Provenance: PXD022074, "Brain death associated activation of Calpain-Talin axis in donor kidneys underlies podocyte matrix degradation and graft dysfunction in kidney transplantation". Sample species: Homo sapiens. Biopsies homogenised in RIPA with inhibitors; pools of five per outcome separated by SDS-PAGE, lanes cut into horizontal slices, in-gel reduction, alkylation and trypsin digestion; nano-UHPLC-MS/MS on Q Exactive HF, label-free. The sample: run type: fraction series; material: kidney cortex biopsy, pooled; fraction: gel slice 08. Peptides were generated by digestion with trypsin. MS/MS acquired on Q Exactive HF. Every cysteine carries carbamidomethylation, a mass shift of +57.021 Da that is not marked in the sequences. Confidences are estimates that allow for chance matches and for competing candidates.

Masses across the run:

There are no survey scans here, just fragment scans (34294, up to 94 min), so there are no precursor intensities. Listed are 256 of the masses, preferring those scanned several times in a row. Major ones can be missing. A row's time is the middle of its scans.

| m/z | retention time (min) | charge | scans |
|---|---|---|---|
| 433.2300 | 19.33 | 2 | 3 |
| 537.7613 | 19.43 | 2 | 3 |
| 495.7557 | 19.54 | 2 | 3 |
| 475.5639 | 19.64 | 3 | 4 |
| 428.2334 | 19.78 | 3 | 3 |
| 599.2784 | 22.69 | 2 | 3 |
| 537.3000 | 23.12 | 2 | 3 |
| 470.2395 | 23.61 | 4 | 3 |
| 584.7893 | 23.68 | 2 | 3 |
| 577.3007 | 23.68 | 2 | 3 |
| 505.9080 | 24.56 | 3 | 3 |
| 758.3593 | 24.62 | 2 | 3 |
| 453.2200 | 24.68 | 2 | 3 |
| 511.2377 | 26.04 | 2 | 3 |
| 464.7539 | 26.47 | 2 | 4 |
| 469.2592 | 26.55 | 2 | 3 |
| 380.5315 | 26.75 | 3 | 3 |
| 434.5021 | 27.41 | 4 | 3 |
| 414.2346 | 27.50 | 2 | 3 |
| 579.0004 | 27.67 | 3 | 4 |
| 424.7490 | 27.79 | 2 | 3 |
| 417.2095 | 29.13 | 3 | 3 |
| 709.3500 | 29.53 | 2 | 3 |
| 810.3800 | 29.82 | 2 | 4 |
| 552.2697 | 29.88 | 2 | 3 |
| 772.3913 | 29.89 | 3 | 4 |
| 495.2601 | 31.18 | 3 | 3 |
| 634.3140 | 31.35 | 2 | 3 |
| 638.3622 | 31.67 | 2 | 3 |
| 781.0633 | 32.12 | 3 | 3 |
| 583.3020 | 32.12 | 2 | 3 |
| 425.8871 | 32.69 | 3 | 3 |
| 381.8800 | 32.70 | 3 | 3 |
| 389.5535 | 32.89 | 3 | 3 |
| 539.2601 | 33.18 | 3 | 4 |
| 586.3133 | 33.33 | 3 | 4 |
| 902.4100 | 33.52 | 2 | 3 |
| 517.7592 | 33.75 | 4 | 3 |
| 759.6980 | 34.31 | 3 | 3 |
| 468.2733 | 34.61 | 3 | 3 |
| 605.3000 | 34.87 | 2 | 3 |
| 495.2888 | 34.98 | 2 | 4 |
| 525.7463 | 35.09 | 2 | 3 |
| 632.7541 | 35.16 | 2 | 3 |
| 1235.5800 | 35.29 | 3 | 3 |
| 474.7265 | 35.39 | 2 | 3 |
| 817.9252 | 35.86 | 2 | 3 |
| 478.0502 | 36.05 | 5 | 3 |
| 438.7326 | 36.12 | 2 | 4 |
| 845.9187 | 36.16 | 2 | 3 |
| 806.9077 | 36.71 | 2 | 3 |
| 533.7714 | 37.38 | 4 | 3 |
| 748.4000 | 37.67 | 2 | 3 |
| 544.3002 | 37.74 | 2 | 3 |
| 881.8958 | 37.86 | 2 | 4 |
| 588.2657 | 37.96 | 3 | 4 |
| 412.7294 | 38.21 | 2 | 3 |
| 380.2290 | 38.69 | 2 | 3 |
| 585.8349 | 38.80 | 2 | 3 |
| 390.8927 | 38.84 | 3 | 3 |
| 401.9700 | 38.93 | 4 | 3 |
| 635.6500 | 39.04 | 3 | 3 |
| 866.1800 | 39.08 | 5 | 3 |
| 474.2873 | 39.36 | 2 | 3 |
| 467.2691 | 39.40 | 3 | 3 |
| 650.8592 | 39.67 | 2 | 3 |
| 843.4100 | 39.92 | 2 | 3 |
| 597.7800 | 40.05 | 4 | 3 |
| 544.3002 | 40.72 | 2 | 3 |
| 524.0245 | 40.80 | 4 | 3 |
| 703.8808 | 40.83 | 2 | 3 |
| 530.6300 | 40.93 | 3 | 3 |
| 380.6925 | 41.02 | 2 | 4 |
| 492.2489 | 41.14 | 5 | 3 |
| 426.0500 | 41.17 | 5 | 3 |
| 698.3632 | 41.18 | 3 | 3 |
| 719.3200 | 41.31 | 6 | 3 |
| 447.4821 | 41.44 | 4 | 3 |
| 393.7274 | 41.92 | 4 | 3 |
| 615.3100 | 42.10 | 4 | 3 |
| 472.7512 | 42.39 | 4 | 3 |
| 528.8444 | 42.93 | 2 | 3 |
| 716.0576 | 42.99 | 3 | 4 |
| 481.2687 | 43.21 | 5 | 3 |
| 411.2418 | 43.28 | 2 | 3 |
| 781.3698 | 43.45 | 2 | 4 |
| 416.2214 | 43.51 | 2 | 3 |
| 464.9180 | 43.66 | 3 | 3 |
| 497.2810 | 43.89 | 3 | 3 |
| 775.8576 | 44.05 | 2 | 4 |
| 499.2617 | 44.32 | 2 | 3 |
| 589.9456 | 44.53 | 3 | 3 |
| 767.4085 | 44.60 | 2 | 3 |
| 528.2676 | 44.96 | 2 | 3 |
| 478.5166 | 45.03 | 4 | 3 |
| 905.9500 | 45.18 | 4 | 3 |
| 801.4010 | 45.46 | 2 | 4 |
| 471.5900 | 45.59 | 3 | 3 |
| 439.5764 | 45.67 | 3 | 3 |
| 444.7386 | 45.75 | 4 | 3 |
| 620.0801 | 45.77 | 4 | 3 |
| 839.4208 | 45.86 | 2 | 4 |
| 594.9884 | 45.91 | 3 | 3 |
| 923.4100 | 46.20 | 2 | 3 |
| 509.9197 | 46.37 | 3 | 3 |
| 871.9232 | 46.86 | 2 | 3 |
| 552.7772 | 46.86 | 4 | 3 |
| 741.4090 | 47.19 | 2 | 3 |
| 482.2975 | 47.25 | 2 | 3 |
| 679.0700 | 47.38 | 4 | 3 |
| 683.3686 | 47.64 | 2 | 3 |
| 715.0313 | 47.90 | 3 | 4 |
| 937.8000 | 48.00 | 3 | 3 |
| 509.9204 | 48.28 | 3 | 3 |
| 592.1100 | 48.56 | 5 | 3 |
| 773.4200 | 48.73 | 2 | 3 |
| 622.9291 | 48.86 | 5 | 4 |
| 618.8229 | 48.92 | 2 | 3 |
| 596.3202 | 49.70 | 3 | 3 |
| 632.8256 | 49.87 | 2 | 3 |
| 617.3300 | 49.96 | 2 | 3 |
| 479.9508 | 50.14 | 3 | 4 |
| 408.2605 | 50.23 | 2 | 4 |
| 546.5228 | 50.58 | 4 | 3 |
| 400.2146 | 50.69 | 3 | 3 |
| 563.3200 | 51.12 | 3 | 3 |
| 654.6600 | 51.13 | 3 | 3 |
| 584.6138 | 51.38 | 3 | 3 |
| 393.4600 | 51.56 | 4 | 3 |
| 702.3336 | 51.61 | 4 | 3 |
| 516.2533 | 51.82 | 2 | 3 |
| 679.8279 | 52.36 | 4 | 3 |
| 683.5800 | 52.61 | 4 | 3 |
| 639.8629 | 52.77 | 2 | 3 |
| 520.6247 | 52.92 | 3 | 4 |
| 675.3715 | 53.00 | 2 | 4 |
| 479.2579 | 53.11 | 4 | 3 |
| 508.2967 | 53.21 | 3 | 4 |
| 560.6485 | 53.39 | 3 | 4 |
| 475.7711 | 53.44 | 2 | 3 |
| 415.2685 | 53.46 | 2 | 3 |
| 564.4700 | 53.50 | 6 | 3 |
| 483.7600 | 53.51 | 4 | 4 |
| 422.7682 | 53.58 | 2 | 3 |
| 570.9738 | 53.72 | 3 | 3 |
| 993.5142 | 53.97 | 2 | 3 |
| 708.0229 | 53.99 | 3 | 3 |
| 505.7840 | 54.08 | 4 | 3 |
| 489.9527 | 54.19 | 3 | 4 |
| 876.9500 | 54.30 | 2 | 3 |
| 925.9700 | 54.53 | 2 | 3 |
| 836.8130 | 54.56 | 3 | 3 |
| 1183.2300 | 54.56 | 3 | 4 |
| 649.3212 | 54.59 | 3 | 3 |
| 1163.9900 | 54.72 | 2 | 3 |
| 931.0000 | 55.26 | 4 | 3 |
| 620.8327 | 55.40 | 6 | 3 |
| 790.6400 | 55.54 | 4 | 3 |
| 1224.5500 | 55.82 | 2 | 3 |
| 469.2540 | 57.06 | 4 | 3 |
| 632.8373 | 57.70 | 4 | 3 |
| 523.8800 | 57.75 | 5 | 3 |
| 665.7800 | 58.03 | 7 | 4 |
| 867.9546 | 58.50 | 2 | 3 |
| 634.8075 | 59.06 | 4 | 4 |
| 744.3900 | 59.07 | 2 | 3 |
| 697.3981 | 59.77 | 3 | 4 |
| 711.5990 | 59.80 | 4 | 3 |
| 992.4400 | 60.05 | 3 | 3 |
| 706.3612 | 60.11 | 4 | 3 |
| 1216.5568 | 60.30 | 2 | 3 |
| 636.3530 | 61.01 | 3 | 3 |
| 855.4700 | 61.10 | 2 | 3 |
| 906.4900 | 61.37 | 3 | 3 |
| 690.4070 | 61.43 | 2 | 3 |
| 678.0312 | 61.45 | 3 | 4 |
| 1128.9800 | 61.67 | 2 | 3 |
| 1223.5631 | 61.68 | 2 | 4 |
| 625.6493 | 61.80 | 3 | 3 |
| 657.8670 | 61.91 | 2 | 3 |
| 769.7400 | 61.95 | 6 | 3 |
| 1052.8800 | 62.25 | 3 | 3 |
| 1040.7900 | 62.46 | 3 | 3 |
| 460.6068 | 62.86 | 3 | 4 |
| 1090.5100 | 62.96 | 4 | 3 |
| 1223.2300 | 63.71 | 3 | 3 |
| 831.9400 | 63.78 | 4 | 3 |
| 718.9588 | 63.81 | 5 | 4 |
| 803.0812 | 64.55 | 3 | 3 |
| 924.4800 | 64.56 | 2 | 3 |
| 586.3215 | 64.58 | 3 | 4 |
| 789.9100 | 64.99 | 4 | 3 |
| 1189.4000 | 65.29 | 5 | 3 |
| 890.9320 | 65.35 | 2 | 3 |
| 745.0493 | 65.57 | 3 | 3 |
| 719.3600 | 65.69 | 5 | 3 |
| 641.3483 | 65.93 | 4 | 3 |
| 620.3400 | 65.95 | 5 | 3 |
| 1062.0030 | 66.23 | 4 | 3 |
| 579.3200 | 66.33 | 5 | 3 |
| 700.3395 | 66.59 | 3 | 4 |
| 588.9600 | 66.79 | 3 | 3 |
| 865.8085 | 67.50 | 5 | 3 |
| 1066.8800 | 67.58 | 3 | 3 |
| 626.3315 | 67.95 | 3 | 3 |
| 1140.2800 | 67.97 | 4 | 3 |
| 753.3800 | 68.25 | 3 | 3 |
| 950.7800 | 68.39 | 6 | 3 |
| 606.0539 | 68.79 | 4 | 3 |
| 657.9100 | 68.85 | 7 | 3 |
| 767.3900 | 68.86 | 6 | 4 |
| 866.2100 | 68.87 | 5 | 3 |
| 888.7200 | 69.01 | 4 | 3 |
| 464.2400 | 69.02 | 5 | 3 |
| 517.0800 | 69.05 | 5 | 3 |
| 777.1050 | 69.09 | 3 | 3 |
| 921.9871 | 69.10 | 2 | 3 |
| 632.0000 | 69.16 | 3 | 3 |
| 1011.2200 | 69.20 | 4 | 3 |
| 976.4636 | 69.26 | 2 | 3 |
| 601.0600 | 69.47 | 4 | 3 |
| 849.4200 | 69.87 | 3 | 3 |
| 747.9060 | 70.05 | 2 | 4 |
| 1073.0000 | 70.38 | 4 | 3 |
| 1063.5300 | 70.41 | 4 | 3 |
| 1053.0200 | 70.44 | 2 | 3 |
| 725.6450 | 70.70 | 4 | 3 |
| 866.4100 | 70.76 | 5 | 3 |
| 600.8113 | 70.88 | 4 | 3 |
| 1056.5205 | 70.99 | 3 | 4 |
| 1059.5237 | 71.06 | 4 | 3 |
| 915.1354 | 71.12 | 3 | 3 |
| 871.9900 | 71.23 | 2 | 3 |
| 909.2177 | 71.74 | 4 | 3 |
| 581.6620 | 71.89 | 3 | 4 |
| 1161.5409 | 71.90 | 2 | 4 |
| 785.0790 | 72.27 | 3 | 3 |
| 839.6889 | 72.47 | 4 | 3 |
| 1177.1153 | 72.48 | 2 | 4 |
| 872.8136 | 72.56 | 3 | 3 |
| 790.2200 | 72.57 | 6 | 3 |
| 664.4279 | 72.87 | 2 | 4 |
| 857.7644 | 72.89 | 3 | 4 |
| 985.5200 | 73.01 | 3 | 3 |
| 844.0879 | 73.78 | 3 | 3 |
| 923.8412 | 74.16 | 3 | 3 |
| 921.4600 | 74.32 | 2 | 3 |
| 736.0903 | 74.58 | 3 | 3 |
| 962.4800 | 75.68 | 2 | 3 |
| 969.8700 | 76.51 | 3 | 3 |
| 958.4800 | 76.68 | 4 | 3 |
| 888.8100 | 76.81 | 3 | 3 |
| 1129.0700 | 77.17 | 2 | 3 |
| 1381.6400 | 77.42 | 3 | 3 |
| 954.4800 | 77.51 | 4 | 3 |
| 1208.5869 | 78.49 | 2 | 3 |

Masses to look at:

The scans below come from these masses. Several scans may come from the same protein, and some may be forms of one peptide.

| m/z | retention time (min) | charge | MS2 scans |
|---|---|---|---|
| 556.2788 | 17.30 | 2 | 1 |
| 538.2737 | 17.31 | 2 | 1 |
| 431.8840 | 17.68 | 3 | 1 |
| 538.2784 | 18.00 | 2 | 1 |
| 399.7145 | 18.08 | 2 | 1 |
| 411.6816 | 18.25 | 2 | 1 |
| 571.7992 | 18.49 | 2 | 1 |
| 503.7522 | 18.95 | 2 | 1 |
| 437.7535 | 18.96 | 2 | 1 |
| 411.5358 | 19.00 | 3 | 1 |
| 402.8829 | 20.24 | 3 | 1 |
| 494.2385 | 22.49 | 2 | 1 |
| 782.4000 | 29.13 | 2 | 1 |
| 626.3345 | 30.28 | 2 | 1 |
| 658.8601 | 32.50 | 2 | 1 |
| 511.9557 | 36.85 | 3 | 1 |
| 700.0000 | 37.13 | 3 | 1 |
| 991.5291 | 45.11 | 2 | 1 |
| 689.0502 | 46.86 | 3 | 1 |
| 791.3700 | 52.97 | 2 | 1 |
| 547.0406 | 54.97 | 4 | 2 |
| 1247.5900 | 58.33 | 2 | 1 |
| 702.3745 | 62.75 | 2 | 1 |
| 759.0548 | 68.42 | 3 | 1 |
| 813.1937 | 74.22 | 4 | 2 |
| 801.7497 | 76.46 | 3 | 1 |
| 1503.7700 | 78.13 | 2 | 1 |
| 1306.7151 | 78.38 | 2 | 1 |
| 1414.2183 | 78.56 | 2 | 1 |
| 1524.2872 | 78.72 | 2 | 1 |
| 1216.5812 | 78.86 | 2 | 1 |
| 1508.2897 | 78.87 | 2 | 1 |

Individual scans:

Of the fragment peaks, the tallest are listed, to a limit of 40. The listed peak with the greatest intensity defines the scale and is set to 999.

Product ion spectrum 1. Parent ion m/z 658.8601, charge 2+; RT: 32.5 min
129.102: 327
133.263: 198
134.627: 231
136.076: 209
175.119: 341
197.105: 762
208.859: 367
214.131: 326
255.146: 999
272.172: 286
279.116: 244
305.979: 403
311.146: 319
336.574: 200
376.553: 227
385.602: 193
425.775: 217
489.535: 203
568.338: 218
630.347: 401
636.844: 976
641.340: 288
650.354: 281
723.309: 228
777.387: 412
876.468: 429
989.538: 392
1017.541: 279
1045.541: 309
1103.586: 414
Fragment annotation: y1 (175.119); y2 (272.172); y7 (777.387); y8 (876.468); y9 (989.538); y10 (1103.586); y11^2+ (630.347); b2 (214.131); b10 (1045.541); y2-NH3 (255.146); b2-NH3 (197.105); b3-NH3 (311.146); p-NH3^2+ (650.354)
Hits:
1) GRNLVTMTTAPR - very high, 99%

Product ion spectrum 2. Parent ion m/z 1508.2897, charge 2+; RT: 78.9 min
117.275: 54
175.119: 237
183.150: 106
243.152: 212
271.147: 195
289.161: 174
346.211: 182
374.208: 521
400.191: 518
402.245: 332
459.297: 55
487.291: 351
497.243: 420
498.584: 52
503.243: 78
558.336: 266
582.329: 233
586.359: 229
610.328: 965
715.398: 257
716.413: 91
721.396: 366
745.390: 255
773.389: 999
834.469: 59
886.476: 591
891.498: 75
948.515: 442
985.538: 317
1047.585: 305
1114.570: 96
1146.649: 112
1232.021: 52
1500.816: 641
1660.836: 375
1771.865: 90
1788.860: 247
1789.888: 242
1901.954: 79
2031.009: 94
Fragment annotation: y1 (175.119); y2 (289.161); y3 (402.245); y5 (558.336); y6 (721.396); y7 (834.469); y8 (891.498); y9 (948.515); y10 (1047.585); y11 (1146.649); y14 (1500.816); y15 (1660.836); y17 (1901.954); y18 (2031.009); b2 (271.147); b3 (400.191); b4 (497.243); b5 (610.328); b6 (773.389); b7 (886.476); b8 (985.538); b9 (1114.570); y16-NH3 (1771.865); a2 (243.152); a5 (582.329); a6 (745.390); internal-PIY (374.208); internal-PIYL (487.291); internal-PIYLV (586.359); internal-PIYLVE (715.398)
Hits:
1) [+26.0157]-LMEPIYLVEIQCPEQVVGGIYGVLNR - high, 90%

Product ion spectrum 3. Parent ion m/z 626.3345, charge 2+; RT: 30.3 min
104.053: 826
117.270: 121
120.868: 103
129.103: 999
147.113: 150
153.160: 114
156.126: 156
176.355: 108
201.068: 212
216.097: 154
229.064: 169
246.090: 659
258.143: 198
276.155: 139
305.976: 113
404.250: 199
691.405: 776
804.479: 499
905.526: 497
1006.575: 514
Fragment annotation: y1 (147.113); y2 (276.155); y3 (404.250); y6 (691.405); y7 (804.479); y8 (905.526); y9 (1006.575); b2 (246.090); y1-H2O (129.103); y2-H2O (258.143); b2-NH3 (229.064); internal-NT (216.097); M immonium (104.053)
Hits:
1) MNTTLSSLKEK - very high, 99%

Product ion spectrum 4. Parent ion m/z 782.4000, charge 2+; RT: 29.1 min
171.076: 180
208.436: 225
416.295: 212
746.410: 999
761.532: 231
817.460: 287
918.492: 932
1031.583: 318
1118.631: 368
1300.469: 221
Fragment annotation: y3 (416.295); y7 (746.410); y8 (817.460); y9 (918.492); y10 (1031.583); y11 (1118.631); b2-H2O (171.076)
Hits:
1) STQESLTAGGTDLKR - high, 90%

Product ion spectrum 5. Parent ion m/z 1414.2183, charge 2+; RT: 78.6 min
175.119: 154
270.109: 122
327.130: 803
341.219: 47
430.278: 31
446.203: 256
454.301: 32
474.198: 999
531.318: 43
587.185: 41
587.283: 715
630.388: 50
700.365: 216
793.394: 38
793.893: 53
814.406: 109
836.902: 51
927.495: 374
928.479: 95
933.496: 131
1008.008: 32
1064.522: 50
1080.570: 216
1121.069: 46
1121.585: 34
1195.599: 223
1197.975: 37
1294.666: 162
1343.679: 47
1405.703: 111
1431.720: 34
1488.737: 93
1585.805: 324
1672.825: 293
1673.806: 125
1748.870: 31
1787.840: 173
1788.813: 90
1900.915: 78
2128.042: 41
Fragment annotation: y1 (175.119); y4 (430.278); y5 (531.318); y6 (630.388); y9 (933.496); y10 (1080.570); y11 (1195.599); y12 (1294.666); y13 (1431.720); y14 (1488.737); y15 (1585.805); y15^2+ (793.394); y16 (1672.825); y16^2+ (836.902); y17 (1787.840); y18 (1900.915); y20 (2128.042); y20^2+ (1064.522); y21^2+ (1121.069); y26^2+ (1343.679); b3 (270.109); b4 (327.130); b5 (474.198); b6 (587.283); b7 (700.365); b8 (814.406); b9 (927.495); a5 (446.203); p-NH3^2+ (1405.703); internal-LIN (341.219); internal-LINL (454.301); y15^2+ isotope (793.893)
Hits:
1) [+26.0157]-DGAGFLINLIDSPGHVDFSSEVTAALR - high, 90%

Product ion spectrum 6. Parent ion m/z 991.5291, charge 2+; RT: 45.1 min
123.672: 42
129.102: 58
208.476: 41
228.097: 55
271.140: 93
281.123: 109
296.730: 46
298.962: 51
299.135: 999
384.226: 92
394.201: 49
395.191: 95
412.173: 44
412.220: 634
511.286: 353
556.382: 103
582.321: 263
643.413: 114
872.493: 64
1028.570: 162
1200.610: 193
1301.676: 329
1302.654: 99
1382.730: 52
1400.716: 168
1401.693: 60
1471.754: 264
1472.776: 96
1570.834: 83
Fragment annotation: y12 (1301.676); y13 (1400.716); b3 (299.135); b6 (582.321); y1-H2O (129.102); y13-H2O (1382.730); b3-H2O (281.123); a3 (271.140)
Hits:
1) NSPGLLVSPGNLNKNMQAK - low, 50%
2) NSPLGLVSPGNLNKNMQAK - very low, 5%
These differ by one swap of neighbours.

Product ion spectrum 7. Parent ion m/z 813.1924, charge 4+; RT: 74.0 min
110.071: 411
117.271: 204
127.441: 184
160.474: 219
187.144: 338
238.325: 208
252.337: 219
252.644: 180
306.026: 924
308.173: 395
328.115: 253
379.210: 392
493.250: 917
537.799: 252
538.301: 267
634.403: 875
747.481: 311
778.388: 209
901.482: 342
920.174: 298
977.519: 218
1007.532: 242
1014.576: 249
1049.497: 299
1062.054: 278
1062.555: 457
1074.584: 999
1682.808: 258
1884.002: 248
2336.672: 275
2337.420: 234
Fragment annotation: y5 (634.403); y6 (747.481); y9 (1074.584); y9^2+ (537.799); y19^2+ (1062.054); b3 (308.173); b4 (379.210); b5 (493.250); b9 (901.482); b10 (1014.576); internal-DPD (328.115); H immonium (110.071); y9^2+ isotope (538.301); y19^2+ isotope (1062.555)
Hits:
1) AVHANPPTLLLPVAHMLEVGDPDDLAFLRK - high, 90%

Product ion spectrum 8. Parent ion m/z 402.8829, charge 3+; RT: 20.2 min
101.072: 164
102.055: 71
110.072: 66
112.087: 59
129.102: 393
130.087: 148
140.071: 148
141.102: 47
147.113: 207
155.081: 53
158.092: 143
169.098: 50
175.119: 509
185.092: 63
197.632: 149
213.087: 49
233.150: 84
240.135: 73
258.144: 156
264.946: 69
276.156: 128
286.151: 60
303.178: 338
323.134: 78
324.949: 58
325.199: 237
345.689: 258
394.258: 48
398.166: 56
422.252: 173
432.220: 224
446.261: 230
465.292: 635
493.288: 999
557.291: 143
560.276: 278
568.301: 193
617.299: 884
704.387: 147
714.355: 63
Fragment annotation: y1 (175.119); y2 (303.178); y3 (432.220); y5 (560.276); y6 (617.299); y7 (714.355); y11^2+ (568.301); b2 (169.098); b3 (325.199); b4 (422.252); b5 (493.288); b8 (704.387); y1-NH3 (158.092); y2-NH3 (286.151); a2 (141.102); a4 (394.258); a5 (465.292); internal-PG (155.081); Q immonium (101.072); E immonium (102.055); R-NH3 immonium (112.087)
Hits:
1) APRPAPGGAEQR - very high, 99%

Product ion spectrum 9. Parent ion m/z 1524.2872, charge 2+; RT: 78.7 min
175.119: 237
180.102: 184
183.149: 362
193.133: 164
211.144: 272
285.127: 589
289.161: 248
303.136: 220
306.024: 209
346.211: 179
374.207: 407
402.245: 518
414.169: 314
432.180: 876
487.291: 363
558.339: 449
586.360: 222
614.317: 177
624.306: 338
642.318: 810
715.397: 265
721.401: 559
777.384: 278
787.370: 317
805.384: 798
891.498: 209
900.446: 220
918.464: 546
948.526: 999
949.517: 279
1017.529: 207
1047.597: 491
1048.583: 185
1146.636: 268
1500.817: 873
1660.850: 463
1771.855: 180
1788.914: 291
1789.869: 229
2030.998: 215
Relative to scan 2, the neutral mass is about 31.99 Da heavier. Shared peaks include that scan's y3, y5, y6, y8, y9, y10, y14 and y15. Moved by the same mass: that scan's b2 to 303.136, b3 to 432.180, b5 to 642.318, b6 to 805.384, b7 to 918.464.
Fragment annotation: y1 (175.119); y2 (289.161); y3 (402.245); y5 (558.339); y6 (721.401); y8 (891.498); y9 (948.526); y10 (1047.597); y14 (1500.817); y15 (1660.850); y16 (1788.914); b2 (303.136); b3 (432.180); b5 (642.318); b6 (805.384); b7 (918.464); b8 (1017.529); y16-NH3 (1771.855); b2-H2O (285.127); b3-H2O (414.169); b5-H2O (624.306); b6-H2O (787.370); b7-H2O (900.446); a6 (777.384); internal-PI-CO (183.149); internal-PI (211.144); internal-PIY (374.207); internal-PIYL (487.291); internal-PIYLV (586.360)
Hits:
1) [+42.0106]-LM[+15.9949]EPIYLVEIQCPEQVVGGIYGVLNR - high, 85%

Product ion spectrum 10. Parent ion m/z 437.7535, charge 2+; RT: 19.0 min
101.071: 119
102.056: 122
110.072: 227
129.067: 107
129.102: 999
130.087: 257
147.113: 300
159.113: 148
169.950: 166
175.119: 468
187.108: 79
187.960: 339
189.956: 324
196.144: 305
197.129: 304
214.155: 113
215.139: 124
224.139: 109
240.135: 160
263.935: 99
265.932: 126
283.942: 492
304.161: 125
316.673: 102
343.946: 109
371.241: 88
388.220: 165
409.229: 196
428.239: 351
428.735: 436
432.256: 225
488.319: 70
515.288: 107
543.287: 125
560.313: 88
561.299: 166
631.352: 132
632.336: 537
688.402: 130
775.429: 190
Fragment annotation: y1 (147.113); y4 (488.319); y6 (688.402); y7 (775.429); y7^2+ (388.220); b2 (187.108); b5 (515.288); y1-H2O (129.102); y1-NH3 (130.087); b3-H2O (240.135); a2 (159.113); E immonium (102.056)
Hits:
1) VSAEKVNK - very high, 99%

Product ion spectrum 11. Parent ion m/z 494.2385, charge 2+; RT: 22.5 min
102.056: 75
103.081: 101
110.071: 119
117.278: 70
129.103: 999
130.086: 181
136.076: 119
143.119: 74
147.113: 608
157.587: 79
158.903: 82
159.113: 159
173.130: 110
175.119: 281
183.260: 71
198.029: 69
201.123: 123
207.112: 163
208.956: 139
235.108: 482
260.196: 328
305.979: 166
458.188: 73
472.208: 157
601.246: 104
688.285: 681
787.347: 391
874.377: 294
Fragment annotation: y1 (175.119); y3 (472.208); y4 (601.246); y5 (688.285); y6 (787.347); y7 (874.377); b2 (201.123); a2 (173.130); E immonium (102.056); H immonium (110.071)
Hits:
1) LSVSECHR - very high, 99%

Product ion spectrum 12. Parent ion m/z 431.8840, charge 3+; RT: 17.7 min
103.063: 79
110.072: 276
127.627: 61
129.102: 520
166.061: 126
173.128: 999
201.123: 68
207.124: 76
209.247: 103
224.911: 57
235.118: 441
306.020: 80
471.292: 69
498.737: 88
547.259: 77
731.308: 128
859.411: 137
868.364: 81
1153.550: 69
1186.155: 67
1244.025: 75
Fragment annotation: y6 (731.308); y7 (859.411); y8^2+ (498.737); y9^2+ (547.259); b2 (201.123); y1-H2O (129.102); a2 (173.128); internal-PH-CO (207.124); internal-PH (235.118); H immonium (110.072)
Hits:
1) TVPHKAECHSK - high, 90%

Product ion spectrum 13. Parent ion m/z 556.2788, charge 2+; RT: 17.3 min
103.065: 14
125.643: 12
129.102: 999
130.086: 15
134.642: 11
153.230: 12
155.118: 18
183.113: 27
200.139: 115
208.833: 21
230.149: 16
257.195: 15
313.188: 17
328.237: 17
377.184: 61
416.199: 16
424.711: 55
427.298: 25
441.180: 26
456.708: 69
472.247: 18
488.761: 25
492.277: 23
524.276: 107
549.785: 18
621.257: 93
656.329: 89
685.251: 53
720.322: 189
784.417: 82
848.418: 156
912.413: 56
Fragment annotation: y3 (441.180); y5 (685.251); y7 (912.413); y7^2+ (456.708); b2 (200.139); b3 (328.237); b4 (427.298); y1-H2O (129.102); y1-NH3 (130.086); y2-CH4SO (230.149); y3-CH4SO (377.184); y6-CH4SO (720.322); y7-CH4SO (848.418); y7-CH4SO^2+ (424.711); b2-NH3 (183.113); p-CH4SO^2+ (524.276)
Hits:
1) AKKVEDM[+15.9949]M[+15.9949]K - very high, 99%

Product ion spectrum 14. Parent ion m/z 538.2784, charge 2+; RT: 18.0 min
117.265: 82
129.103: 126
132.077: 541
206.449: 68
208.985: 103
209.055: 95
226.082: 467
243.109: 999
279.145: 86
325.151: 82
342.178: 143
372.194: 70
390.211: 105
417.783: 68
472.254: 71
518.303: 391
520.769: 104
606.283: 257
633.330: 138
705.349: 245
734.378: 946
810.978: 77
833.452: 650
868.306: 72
Fragment annotation: y4 (518.303); y5 (633.330); y6 (734.378); y7 (833.452); b2 (243.109); b3 (342.178); y1-H2O (129.103); y8-H2O^2+ (472.254); b2-NH3 (226.082); b3-NH3 (325.151)
Hits:
1) NQVTDTNRK - very high, 99%

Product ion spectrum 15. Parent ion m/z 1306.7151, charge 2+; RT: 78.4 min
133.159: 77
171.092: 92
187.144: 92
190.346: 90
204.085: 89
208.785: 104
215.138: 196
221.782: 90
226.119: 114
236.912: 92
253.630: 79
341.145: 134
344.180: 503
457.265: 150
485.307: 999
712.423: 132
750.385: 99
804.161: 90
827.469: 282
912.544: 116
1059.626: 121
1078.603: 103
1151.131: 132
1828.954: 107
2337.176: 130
Fragment annotation: y4 (485.307); y6 (712.423); y8 (912.544); y9 (1059.626); y19^2+ (1078.603); b2 (215.138); b3 (344.180); b4 (457.265); a2 (187.144); internal-PQ (226.119)
Hits:
1) TLEILDVSNNNLNLFSLNLPQLK - high, 90%

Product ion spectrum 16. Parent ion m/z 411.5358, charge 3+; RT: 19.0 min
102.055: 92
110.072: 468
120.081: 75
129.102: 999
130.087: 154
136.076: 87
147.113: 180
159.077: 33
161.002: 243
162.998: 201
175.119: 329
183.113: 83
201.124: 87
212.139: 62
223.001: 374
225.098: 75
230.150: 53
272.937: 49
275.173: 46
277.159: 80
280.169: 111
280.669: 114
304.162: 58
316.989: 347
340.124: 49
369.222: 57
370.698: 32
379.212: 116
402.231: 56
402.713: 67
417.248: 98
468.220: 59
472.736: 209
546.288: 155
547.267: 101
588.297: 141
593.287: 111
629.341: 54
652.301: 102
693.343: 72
Fragment annotation: y1 (147.113); y6 (652.301); b2 (225.098); b3 (340.124); b4 (468.220); y1-H2O (129.102); y1-NH3 (130.087); y2-CH4SO (230.150); y6-CH4SO (588.297); E immonium (102.055); H immonium (110.072)
Hits:
1) HSDKIGETAM[+15.9949]K - very high, 99%

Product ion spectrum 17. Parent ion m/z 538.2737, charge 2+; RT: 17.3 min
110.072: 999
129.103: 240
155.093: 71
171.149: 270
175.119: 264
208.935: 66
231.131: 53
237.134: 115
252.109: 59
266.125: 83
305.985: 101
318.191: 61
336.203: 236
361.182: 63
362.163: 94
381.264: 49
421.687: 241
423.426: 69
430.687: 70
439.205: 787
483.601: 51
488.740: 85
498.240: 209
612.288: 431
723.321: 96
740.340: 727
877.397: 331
Fragment annotation: y1 (175.119); y3 (361.182); y4 (498.240); y5 (612.288); y6 (740.340); y7 (877.397); y7^2+ (439.205); y8^2+ (488.740); b3 (336.203); y6-NH3 (723.321); y6-NH3^2+ (362.163); y7-NH3^2+ (430.687); b3-H2O (318.191); a2 (171.149); internal-VH (237.134); internal-NH (252.109); internal-HQ (266.125); H immonium (110.072)
Hits:
1) VVHQNHGER - very high, 99%

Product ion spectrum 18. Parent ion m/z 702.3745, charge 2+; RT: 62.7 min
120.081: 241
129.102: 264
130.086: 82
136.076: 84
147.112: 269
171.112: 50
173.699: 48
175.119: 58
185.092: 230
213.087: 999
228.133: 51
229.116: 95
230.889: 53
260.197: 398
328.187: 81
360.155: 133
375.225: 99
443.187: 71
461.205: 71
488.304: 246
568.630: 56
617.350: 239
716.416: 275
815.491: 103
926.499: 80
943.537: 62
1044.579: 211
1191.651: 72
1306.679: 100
Fragment annotation: y1 (147.112); y2 (260.197); y3 (375.225); y4 (488.304); y10 (1191.651); b2 (213.087); y1-H2O (129.102); y1-NH3 (130.086); a2 (185.092); internal-LD (229.116); F immonium (120.081)
Hits:
1) [-17.0265]-QTLQDSFLLDLK - high, 90%

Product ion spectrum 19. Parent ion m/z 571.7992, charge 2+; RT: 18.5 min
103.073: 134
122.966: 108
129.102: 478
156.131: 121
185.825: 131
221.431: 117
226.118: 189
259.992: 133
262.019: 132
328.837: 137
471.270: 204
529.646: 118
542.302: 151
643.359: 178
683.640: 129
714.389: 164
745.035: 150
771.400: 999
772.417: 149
Fragment annotation: y4 (471.270); y5 (542.302); y6 (643.359); y7 (714.389); y8 (771.400); internal-PQ (226.118)
Hits:
1) ENKGATAAPQR - very high, 99%

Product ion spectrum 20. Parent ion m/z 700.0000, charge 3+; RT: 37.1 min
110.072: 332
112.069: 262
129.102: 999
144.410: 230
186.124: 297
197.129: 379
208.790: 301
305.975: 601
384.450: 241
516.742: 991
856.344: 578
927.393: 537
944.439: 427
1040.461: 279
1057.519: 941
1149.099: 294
Fragment annotation: y7 (856.344); y8 (927.393); y9 (1040.461); b2 (186.124); b9 (944.439); b10 (1057.519); y1-H2O (129.102)
Hits:
1) GKEKEAEDGIIAYDDCGVK as its M+1 isotope - high, 90%

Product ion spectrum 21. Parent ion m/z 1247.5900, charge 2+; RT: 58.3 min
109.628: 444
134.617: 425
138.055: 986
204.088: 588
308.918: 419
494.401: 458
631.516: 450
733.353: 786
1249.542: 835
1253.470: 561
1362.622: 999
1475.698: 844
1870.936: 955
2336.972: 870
Fragment annotation: y7 (733.353); y11 (1249.542); y12 (1362.622); y13 (1475.698); y17 (1870.936)
Hits:
1) AYM[+15.9949]QNPNAIILCIQDGSVDAER - low, 60%

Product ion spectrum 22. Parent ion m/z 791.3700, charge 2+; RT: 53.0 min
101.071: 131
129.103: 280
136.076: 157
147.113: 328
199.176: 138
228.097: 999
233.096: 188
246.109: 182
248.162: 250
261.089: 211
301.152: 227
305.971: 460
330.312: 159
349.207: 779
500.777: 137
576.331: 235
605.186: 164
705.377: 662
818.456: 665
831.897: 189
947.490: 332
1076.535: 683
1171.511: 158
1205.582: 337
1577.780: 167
Fragment annotation: y1 (147.113); y2 (248.162); y3 (349.207); y5 (576.331); y6 (705.377); y7 (818.456); y8 (947.490); y9 (1076.535); y10 (1205.582); b3 (246.109); y1-H2O (129.103); b3-H2O (228.097); internal-TM (233.096); internal-ME (261.089)
Hits:
1) GSTMEEELENITTK - very high, 99%

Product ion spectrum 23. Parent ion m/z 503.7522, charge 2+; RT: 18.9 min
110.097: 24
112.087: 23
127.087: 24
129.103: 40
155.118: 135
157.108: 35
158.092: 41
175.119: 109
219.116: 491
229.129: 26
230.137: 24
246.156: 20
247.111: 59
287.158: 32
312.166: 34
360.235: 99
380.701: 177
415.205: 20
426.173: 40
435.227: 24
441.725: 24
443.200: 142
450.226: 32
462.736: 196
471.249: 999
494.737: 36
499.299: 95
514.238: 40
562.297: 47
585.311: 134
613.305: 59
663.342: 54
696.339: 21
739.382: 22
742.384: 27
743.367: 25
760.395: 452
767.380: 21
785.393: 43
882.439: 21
Fragment annotation: y1 (175.119); y3 (360.235); y5 (562.297); y6 (663.342); y7 (760.395); y7^2+ (380.701); b2 (247.111); y1-H2O (157.108); y1-NH3 (158.092); y4-H2O^2+ (229.129); y7-H2O (742.384); y7-NH3 (743.367); b5-H2O (514.238); a2 (219.116); R-NH3 immonium (112.087)
Hits:
1) M[+15.9949]VPTSDKGR - very high, 99%

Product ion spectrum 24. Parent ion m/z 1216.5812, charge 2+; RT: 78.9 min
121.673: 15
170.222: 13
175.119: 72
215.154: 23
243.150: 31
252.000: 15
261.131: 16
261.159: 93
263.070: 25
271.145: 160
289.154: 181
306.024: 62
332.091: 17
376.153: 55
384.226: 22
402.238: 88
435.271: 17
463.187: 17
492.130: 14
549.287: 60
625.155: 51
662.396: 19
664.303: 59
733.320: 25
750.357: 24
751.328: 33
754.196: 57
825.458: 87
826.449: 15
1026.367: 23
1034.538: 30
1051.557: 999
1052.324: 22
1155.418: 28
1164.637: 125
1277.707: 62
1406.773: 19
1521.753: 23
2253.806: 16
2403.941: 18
Fragment annotation: y1 (175.119); y3 (435.271); y5 (662.396); y6 (825.458); y8 (1051.557); y9 (1164.637); y10 (1277.707); y11 (1406.773); b2 (289.154); b3 (402.238); b5 (664.303); b6 (751.328); b9 (1155.418); y8-NH3 (1034.538); b2-H2O (271.145); b3-H2O (384.226); b6-H2O (733.320); a2 (261.159); internal-M[+15.9949]D (263.070); internal-IM[+15.9949]D (376.153); internal-IM[+15.9949]DS (463.187)
Hits:
1) [+42.0106]-VFIM[+15.9949]DSCDELIPEYLNFIR - high, 85%

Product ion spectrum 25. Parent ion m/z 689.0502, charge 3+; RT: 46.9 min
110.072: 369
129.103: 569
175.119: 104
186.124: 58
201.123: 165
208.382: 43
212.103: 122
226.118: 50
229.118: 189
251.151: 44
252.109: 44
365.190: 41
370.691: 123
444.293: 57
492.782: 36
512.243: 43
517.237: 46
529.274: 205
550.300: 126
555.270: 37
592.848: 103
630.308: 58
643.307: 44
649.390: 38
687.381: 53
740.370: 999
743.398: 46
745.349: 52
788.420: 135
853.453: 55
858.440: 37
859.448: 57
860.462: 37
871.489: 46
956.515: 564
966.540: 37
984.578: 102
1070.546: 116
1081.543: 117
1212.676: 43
Fragment annotation: y1 (175.119); y4 (529.274); y5 (643.307); y6 (740.370); y6^2+ (370.691); y7 (853.453); y8 (966.540); y9 (1081.543); b2 (229.118); b6 (630.308); b7 (743.398); b8 (871.489); b9 (984.578); b9^2+ (492.782); b10^2+ (550.300); b11 (1212.676); y4-NH3 (512.243); a2 (201.123); internal-GK (186.124); internal-PN (212.103); internal-PQ (226.118)
Hits:
1) LDSGKELKIDIIPNPQER - very high, 99%

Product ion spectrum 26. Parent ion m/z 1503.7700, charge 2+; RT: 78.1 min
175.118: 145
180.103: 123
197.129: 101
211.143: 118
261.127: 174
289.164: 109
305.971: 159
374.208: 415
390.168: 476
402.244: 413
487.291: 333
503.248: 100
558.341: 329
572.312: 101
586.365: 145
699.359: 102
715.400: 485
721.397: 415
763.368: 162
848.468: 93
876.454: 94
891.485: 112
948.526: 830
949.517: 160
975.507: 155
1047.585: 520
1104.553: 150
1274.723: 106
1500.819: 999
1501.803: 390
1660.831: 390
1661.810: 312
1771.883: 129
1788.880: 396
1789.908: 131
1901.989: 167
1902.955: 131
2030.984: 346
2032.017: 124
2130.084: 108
Fragment annotation: y1 (175.118); y2 (289.164); y3 (402.244); y5 (558.341); y6 (721.397); y9 (948.526); y10 (1047.585); y12 (1274.723); y14 (1500.819); y15 (1660.831); y16 (1788.880); y17 (1901.989); y19 (2130.084); b2 (261.127); b3 (390.168); b6 (763.368); b7 (876.454); b8 (975.507); b9 (1104.553); y16-NH3 (1771.883); b2-CH4SO (197.129); internal-PI (211.143); internal-PIY (374.208); internal-PIYL (487.291); internal-EPIY (503.248); internal-PIYLVE (715.400)
Hits:
1) LM[+15.9949]EPIYLVEIQCPEQVVGGIYGVLNR as its M+1 isotope - moderate, 75%
2) LM[+15.9949]EPIYLVEIQ[+0.9840]CPEQVVGGIYGVLNR - very low, 15%
The extra dalton could be deamidation or an isotope peak.

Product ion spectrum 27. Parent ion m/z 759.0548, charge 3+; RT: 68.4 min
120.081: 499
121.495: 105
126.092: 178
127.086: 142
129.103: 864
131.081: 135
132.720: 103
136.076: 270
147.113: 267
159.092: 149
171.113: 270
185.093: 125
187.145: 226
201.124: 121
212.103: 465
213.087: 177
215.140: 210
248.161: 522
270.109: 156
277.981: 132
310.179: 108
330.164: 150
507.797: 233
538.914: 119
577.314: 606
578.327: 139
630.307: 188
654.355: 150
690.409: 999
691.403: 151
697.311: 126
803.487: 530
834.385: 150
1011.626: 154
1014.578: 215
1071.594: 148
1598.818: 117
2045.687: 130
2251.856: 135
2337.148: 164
Fragment annotation: y1 (147.113); y2 (248.161); y5 (577.314); y6 (690.409); y7 (803.487); y9 (1014.578); y9^2+ (507.797); y10 (1071.594); b1 (171.113); b4 (630.307); b6 (834.385); y1-H2O (129.103); y11-NH3^2+ (578.327); internal-PD-CO (185.093); internal-LT-CO (187.145); internal-PN (212.103); internal-PD (213.087); internal-LT (215.140); internal-GPD (270.109); internal-LTD (330.164); F immonium (120.081); W immonium (159.092)
Hits:
1) [+42.0106]-KIWCFGPDGTGPNILTDITK - high, 85%

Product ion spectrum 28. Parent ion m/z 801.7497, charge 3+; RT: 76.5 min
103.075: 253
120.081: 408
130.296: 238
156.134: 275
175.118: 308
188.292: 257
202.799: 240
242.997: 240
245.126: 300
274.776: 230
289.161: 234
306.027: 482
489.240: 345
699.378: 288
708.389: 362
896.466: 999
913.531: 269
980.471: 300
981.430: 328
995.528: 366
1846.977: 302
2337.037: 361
Fragment annotation: y1 (175.118); y5 (708.389); y7 (896.466); y8 (995.528); b2 (245.126); b9 (980.471); F immonium (120.081)
Hits:
1) FPGAQHENVPFIAVTSFLCLR - high, 90%

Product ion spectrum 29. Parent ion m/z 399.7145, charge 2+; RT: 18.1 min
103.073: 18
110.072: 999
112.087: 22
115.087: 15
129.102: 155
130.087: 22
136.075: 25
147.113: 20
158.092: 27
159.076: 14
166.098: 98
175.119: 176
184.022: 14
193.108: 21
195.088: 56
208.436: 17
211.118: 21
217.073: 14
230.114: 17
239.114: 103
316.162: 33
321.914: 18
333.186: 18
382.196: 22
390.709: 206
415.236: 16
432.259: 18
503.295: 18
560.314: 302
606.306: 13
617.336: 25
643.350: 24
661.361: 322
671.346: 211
Fragment annotation: y1 (175.119); y3 (333.186); y4 (432.259); y5 (503.295); y6 (560.314); y7 (661.361); b2 (239.114); y1-NH3 (158.092); y3-NH3 (316.162); y7-H2O (643.350); a2 (211.118); p-H2O^2+ (390.709); internal-TG (159.076); internal-TGA (230.114); H immonium (110.072); R-NH3 immonium (112.087)
Hits:
1) HTGAVSAR - very high, 99%

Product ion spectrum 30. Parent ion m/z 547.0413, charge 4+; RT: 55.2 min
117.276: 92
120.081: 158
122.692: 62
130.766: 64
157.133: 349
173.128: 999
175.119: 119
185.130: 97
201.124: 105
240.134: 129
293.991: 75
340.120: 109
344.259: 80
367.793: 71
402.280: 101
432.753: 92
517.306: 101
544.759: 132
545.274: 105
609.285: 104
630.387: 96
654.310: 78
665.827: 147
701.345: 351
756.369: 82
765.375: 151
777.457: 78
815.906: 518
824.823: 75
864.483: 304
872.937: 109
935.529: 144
Fragment annotation: y1 (175.119); y9^2+ (544.759); y10^2+ (609.285); y11^2+ (665.827); y12^2+ (701.345); y13^2+ (765.375); y14^2+ (815.906); b2 (185.130); y13-H2O^2+ (756.369); a2 (157.133); internal-SL-CO (173.128); internal-SL (201.124); F immonium (120.081)
Hits:
1) LAGSLLTQALESHAEGFRER - high, 90%

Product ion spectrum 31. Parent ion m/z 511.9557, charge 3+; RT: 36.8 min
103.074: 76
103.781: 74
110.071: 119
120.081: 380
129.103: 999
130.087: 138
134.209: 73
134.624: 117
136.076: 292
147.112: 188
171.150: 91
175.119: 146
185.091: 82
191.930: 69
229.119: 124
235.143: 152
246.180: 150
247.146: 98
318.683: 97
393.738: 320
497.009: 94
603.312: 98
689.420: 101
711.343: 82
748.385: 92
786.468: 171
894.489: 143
Fragment annotation: y1 (147.112); y2 (246.180); y6 (689.420); y7 (786.468); y7^2+ (393.738); b6 (748.385); y1-H2O (129.103); y1-NH3 (130.087); Y immonium (136.076)
Hits:
1) KYVELDPSKVEVK - high, 90%

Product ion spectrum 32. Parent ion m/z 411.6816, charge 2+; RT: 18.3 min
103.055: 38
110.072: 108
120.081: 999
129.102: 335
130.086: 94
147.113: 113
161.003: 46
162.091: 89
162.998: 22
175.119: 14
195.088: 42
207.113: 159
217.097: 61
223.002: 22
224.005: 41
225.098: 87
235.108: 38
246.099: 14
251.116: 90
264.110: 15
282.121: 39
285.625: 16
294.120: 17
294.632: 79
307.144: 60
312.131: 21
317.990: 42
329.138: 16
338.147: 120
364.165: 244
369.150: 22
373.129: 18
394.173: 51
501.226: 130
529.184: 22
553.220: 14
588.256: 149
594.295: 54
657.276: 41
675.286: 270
Fragment annotation: y1 (147.113); y2 (307.144); y3 (364.165); y4 (501.226); y4^2+ (251.116); y5 (588.256); y5^2+ (294.632); y6 (675.286); y6^2+ (338.147); b2 (235.108); y1-H2O (129.102); y1-NH3 (130.086); y5-H2O^2+ (285.625); y6-H2O (657.276); y6-H2O^2+ (329.138); b2-H2O (217.097); a2 (207.113); internal-HG (195.088); internal-SH (225.098); internal-SHG-H2O (264.110); internal-SHG (282.121); internal-SSH-H2O (294.120); internal-SSH (312.131); internal-SSHG (369.150); H immonium (110.072); F immonium (120.081)
Hits:
1) FSSHGCK - very high, 99%

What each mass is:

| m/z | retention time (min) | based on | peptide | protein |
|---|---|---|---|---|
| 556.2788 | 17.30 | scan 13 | AKKVEDM[+15.9949]M[+15.9949]K | EEF2 |
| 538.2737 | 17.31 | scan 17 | VVHQNHGER | MYO1C |
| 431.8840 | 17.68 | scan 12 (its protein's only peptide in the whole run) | TVPHKAECHSK | LRRC19 (rests on one peptide) |
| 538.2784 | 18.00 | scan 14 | NQVTDTNRK | EXOC6B |
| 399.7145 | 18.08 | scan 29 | HTGAVSAR | CSDE1 |
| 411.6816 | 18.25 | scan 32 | FSSHGCK | C7 |
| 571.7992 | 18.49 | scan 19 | ENKGATAAPQR | WBP11 |
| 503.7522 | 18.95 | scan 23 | M[+15.9949]VPTSDKGR | EEF2 |
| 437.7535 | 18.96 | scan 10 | VSAEKVNK | CSDE1 |
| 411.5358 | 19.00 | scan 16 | HSDKIGETAM[+15.9949]K | EXOC6B (or a close relative) |
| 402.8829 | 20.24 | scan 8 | APRPAPGGAEQR | ENDOD1 |
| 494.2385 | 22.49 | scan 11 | LSVSECHR | TLR2 |
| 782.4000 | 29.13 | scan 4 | STQESLTAGGTDLKR | LRRC41 |
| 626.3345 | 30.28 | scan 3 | MNTTLSSLKEK | PLA2G4A |
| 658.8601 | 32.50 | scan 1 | GRNLVTMTTAPR | AOC3 |
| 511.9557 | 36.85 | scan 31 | KYVELDPSKVEVK | RASA4 (or a close relative) |
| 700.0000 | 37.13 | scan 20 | GKEKEAEDGIIAYDDCGVK as its M+1 isotope | CSDE1 |
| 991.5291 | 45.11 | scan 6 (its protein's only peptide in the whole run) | NSPGLLVSPGNLNKNMQAK (uncertain) | MEF2C, if the peptide is right (rests on one peptide) |
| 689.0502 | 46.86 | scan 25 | LDSGKELKIDIIPNPQER | HSP90AB1 (or a close relative) |
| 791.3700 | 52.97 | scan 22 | GSTMEEELENITTK | PLA2G4A |
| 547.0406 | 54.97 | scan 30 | LAGSLLTQALESHAEGFRER | MOGS |
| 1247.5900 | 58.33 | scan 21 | AYM[+15.9949]QNPNAIILCIQDGSVDAER (uncertain) | OPA1, if the peptide is right |
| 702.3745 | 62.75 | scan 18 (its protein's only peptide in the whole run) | [-17.0265]-QTLQDSFLLDLK | SLC12A8 (rests on one peptide) |
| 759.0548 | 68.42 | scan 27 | [+42.0106]-KIWCFGPDGTGPNILTDITK | EEF2 |
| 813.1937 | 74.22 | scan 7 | AVHANPPTLLLPVAHMLEVGDPDDLAFLRK | MOGS |
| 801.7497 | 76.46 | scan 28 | FPGAQHENVPFIAVTSFLCLR | RASA4 (or a close relative) |
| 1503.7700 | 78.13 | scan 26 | LM[+15.9949]EPIYLVEIQCPEQVVGGIYGVLNR as its M+1 isotope (uncertain) | EEF2 |
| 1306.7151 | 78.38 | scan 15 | TLEILDVSNNNLNLFSLNLPQLK | TLR2 |
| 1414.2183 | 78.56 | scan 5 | [+26.0157]-DGAGFLINLIDSPGHVDFSSEVTAALR | EEF2 |
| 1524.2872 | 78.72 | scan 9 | [+42.0106]-LM[+15.9949]EPIYLVEIQCPEQVVGGIYGVLNR | EEF2 |
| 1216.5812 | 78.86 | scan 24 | [+42.0106]-VFIM[+15.9949]DSCDELIPEYLNFIR | HSP90AB1 |
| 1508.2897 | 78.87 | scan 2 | [+26.0157]-LMEPIYLVEIQCPEQVVGGIYGVLNR | EEF2 |

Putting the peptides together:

- Scans 2, 5, 9, 13, 23, 26 and 27: 5 peptides of Elongation factor 2 (EEF2, P13639). These scans cover residues 94-120, 250-258, 401-409, 648-667 and 740-765 of its 858 residues.
- Scans 3 and 22: 2 peptides of Cytosolic phospholipase A2 (PLA2G4A, P47712). These scans cover residues 308-318 and 414-427 of its 749 residues.
- Scans 7 and 30: 2 peptides of Mannosyl-oligosaccharide glucosidase (MOGS, Q13724). These scans cover residues 352-371 and 507-536 of its 837 residues.
- Scans 10, 20 and 29: 3 peptides of Cold shock domain-containing protein E1 (CSDE1, O75534). These scans cover residues 167-174, 449-467 and 574-581 of its 798 residues.
- Scans 11 and 15: 2 peptides of Toll-like receptor 2 (TLR2, O60603). These scans cover residues 458-480 and 580-587 of its 784 residues.
- Scans 14 and 16: 2 peptides of Exocyst complex component 6B (EXOC6B, Q9Y2D4). These scans cover residues 94-102 and 212-222 of its 811 residues. 1 of the peptides could also come from a close relative.
- Scans 24 and 25: 2 peptides of Heat shock protein HSP 90-beta (HSP90AB1, P08238). These scans cover residues 65-82 and 360-378 of its 724 residues. 1 of the peptides could also come from a close relative.
- Scans 28 and 31: 2 peptides of Ras GTPase-activating protein 4 (RASA4, O43374). These scans cover residues 380-392 and 453-473 of its 803 residues. Each could also come from a close relative.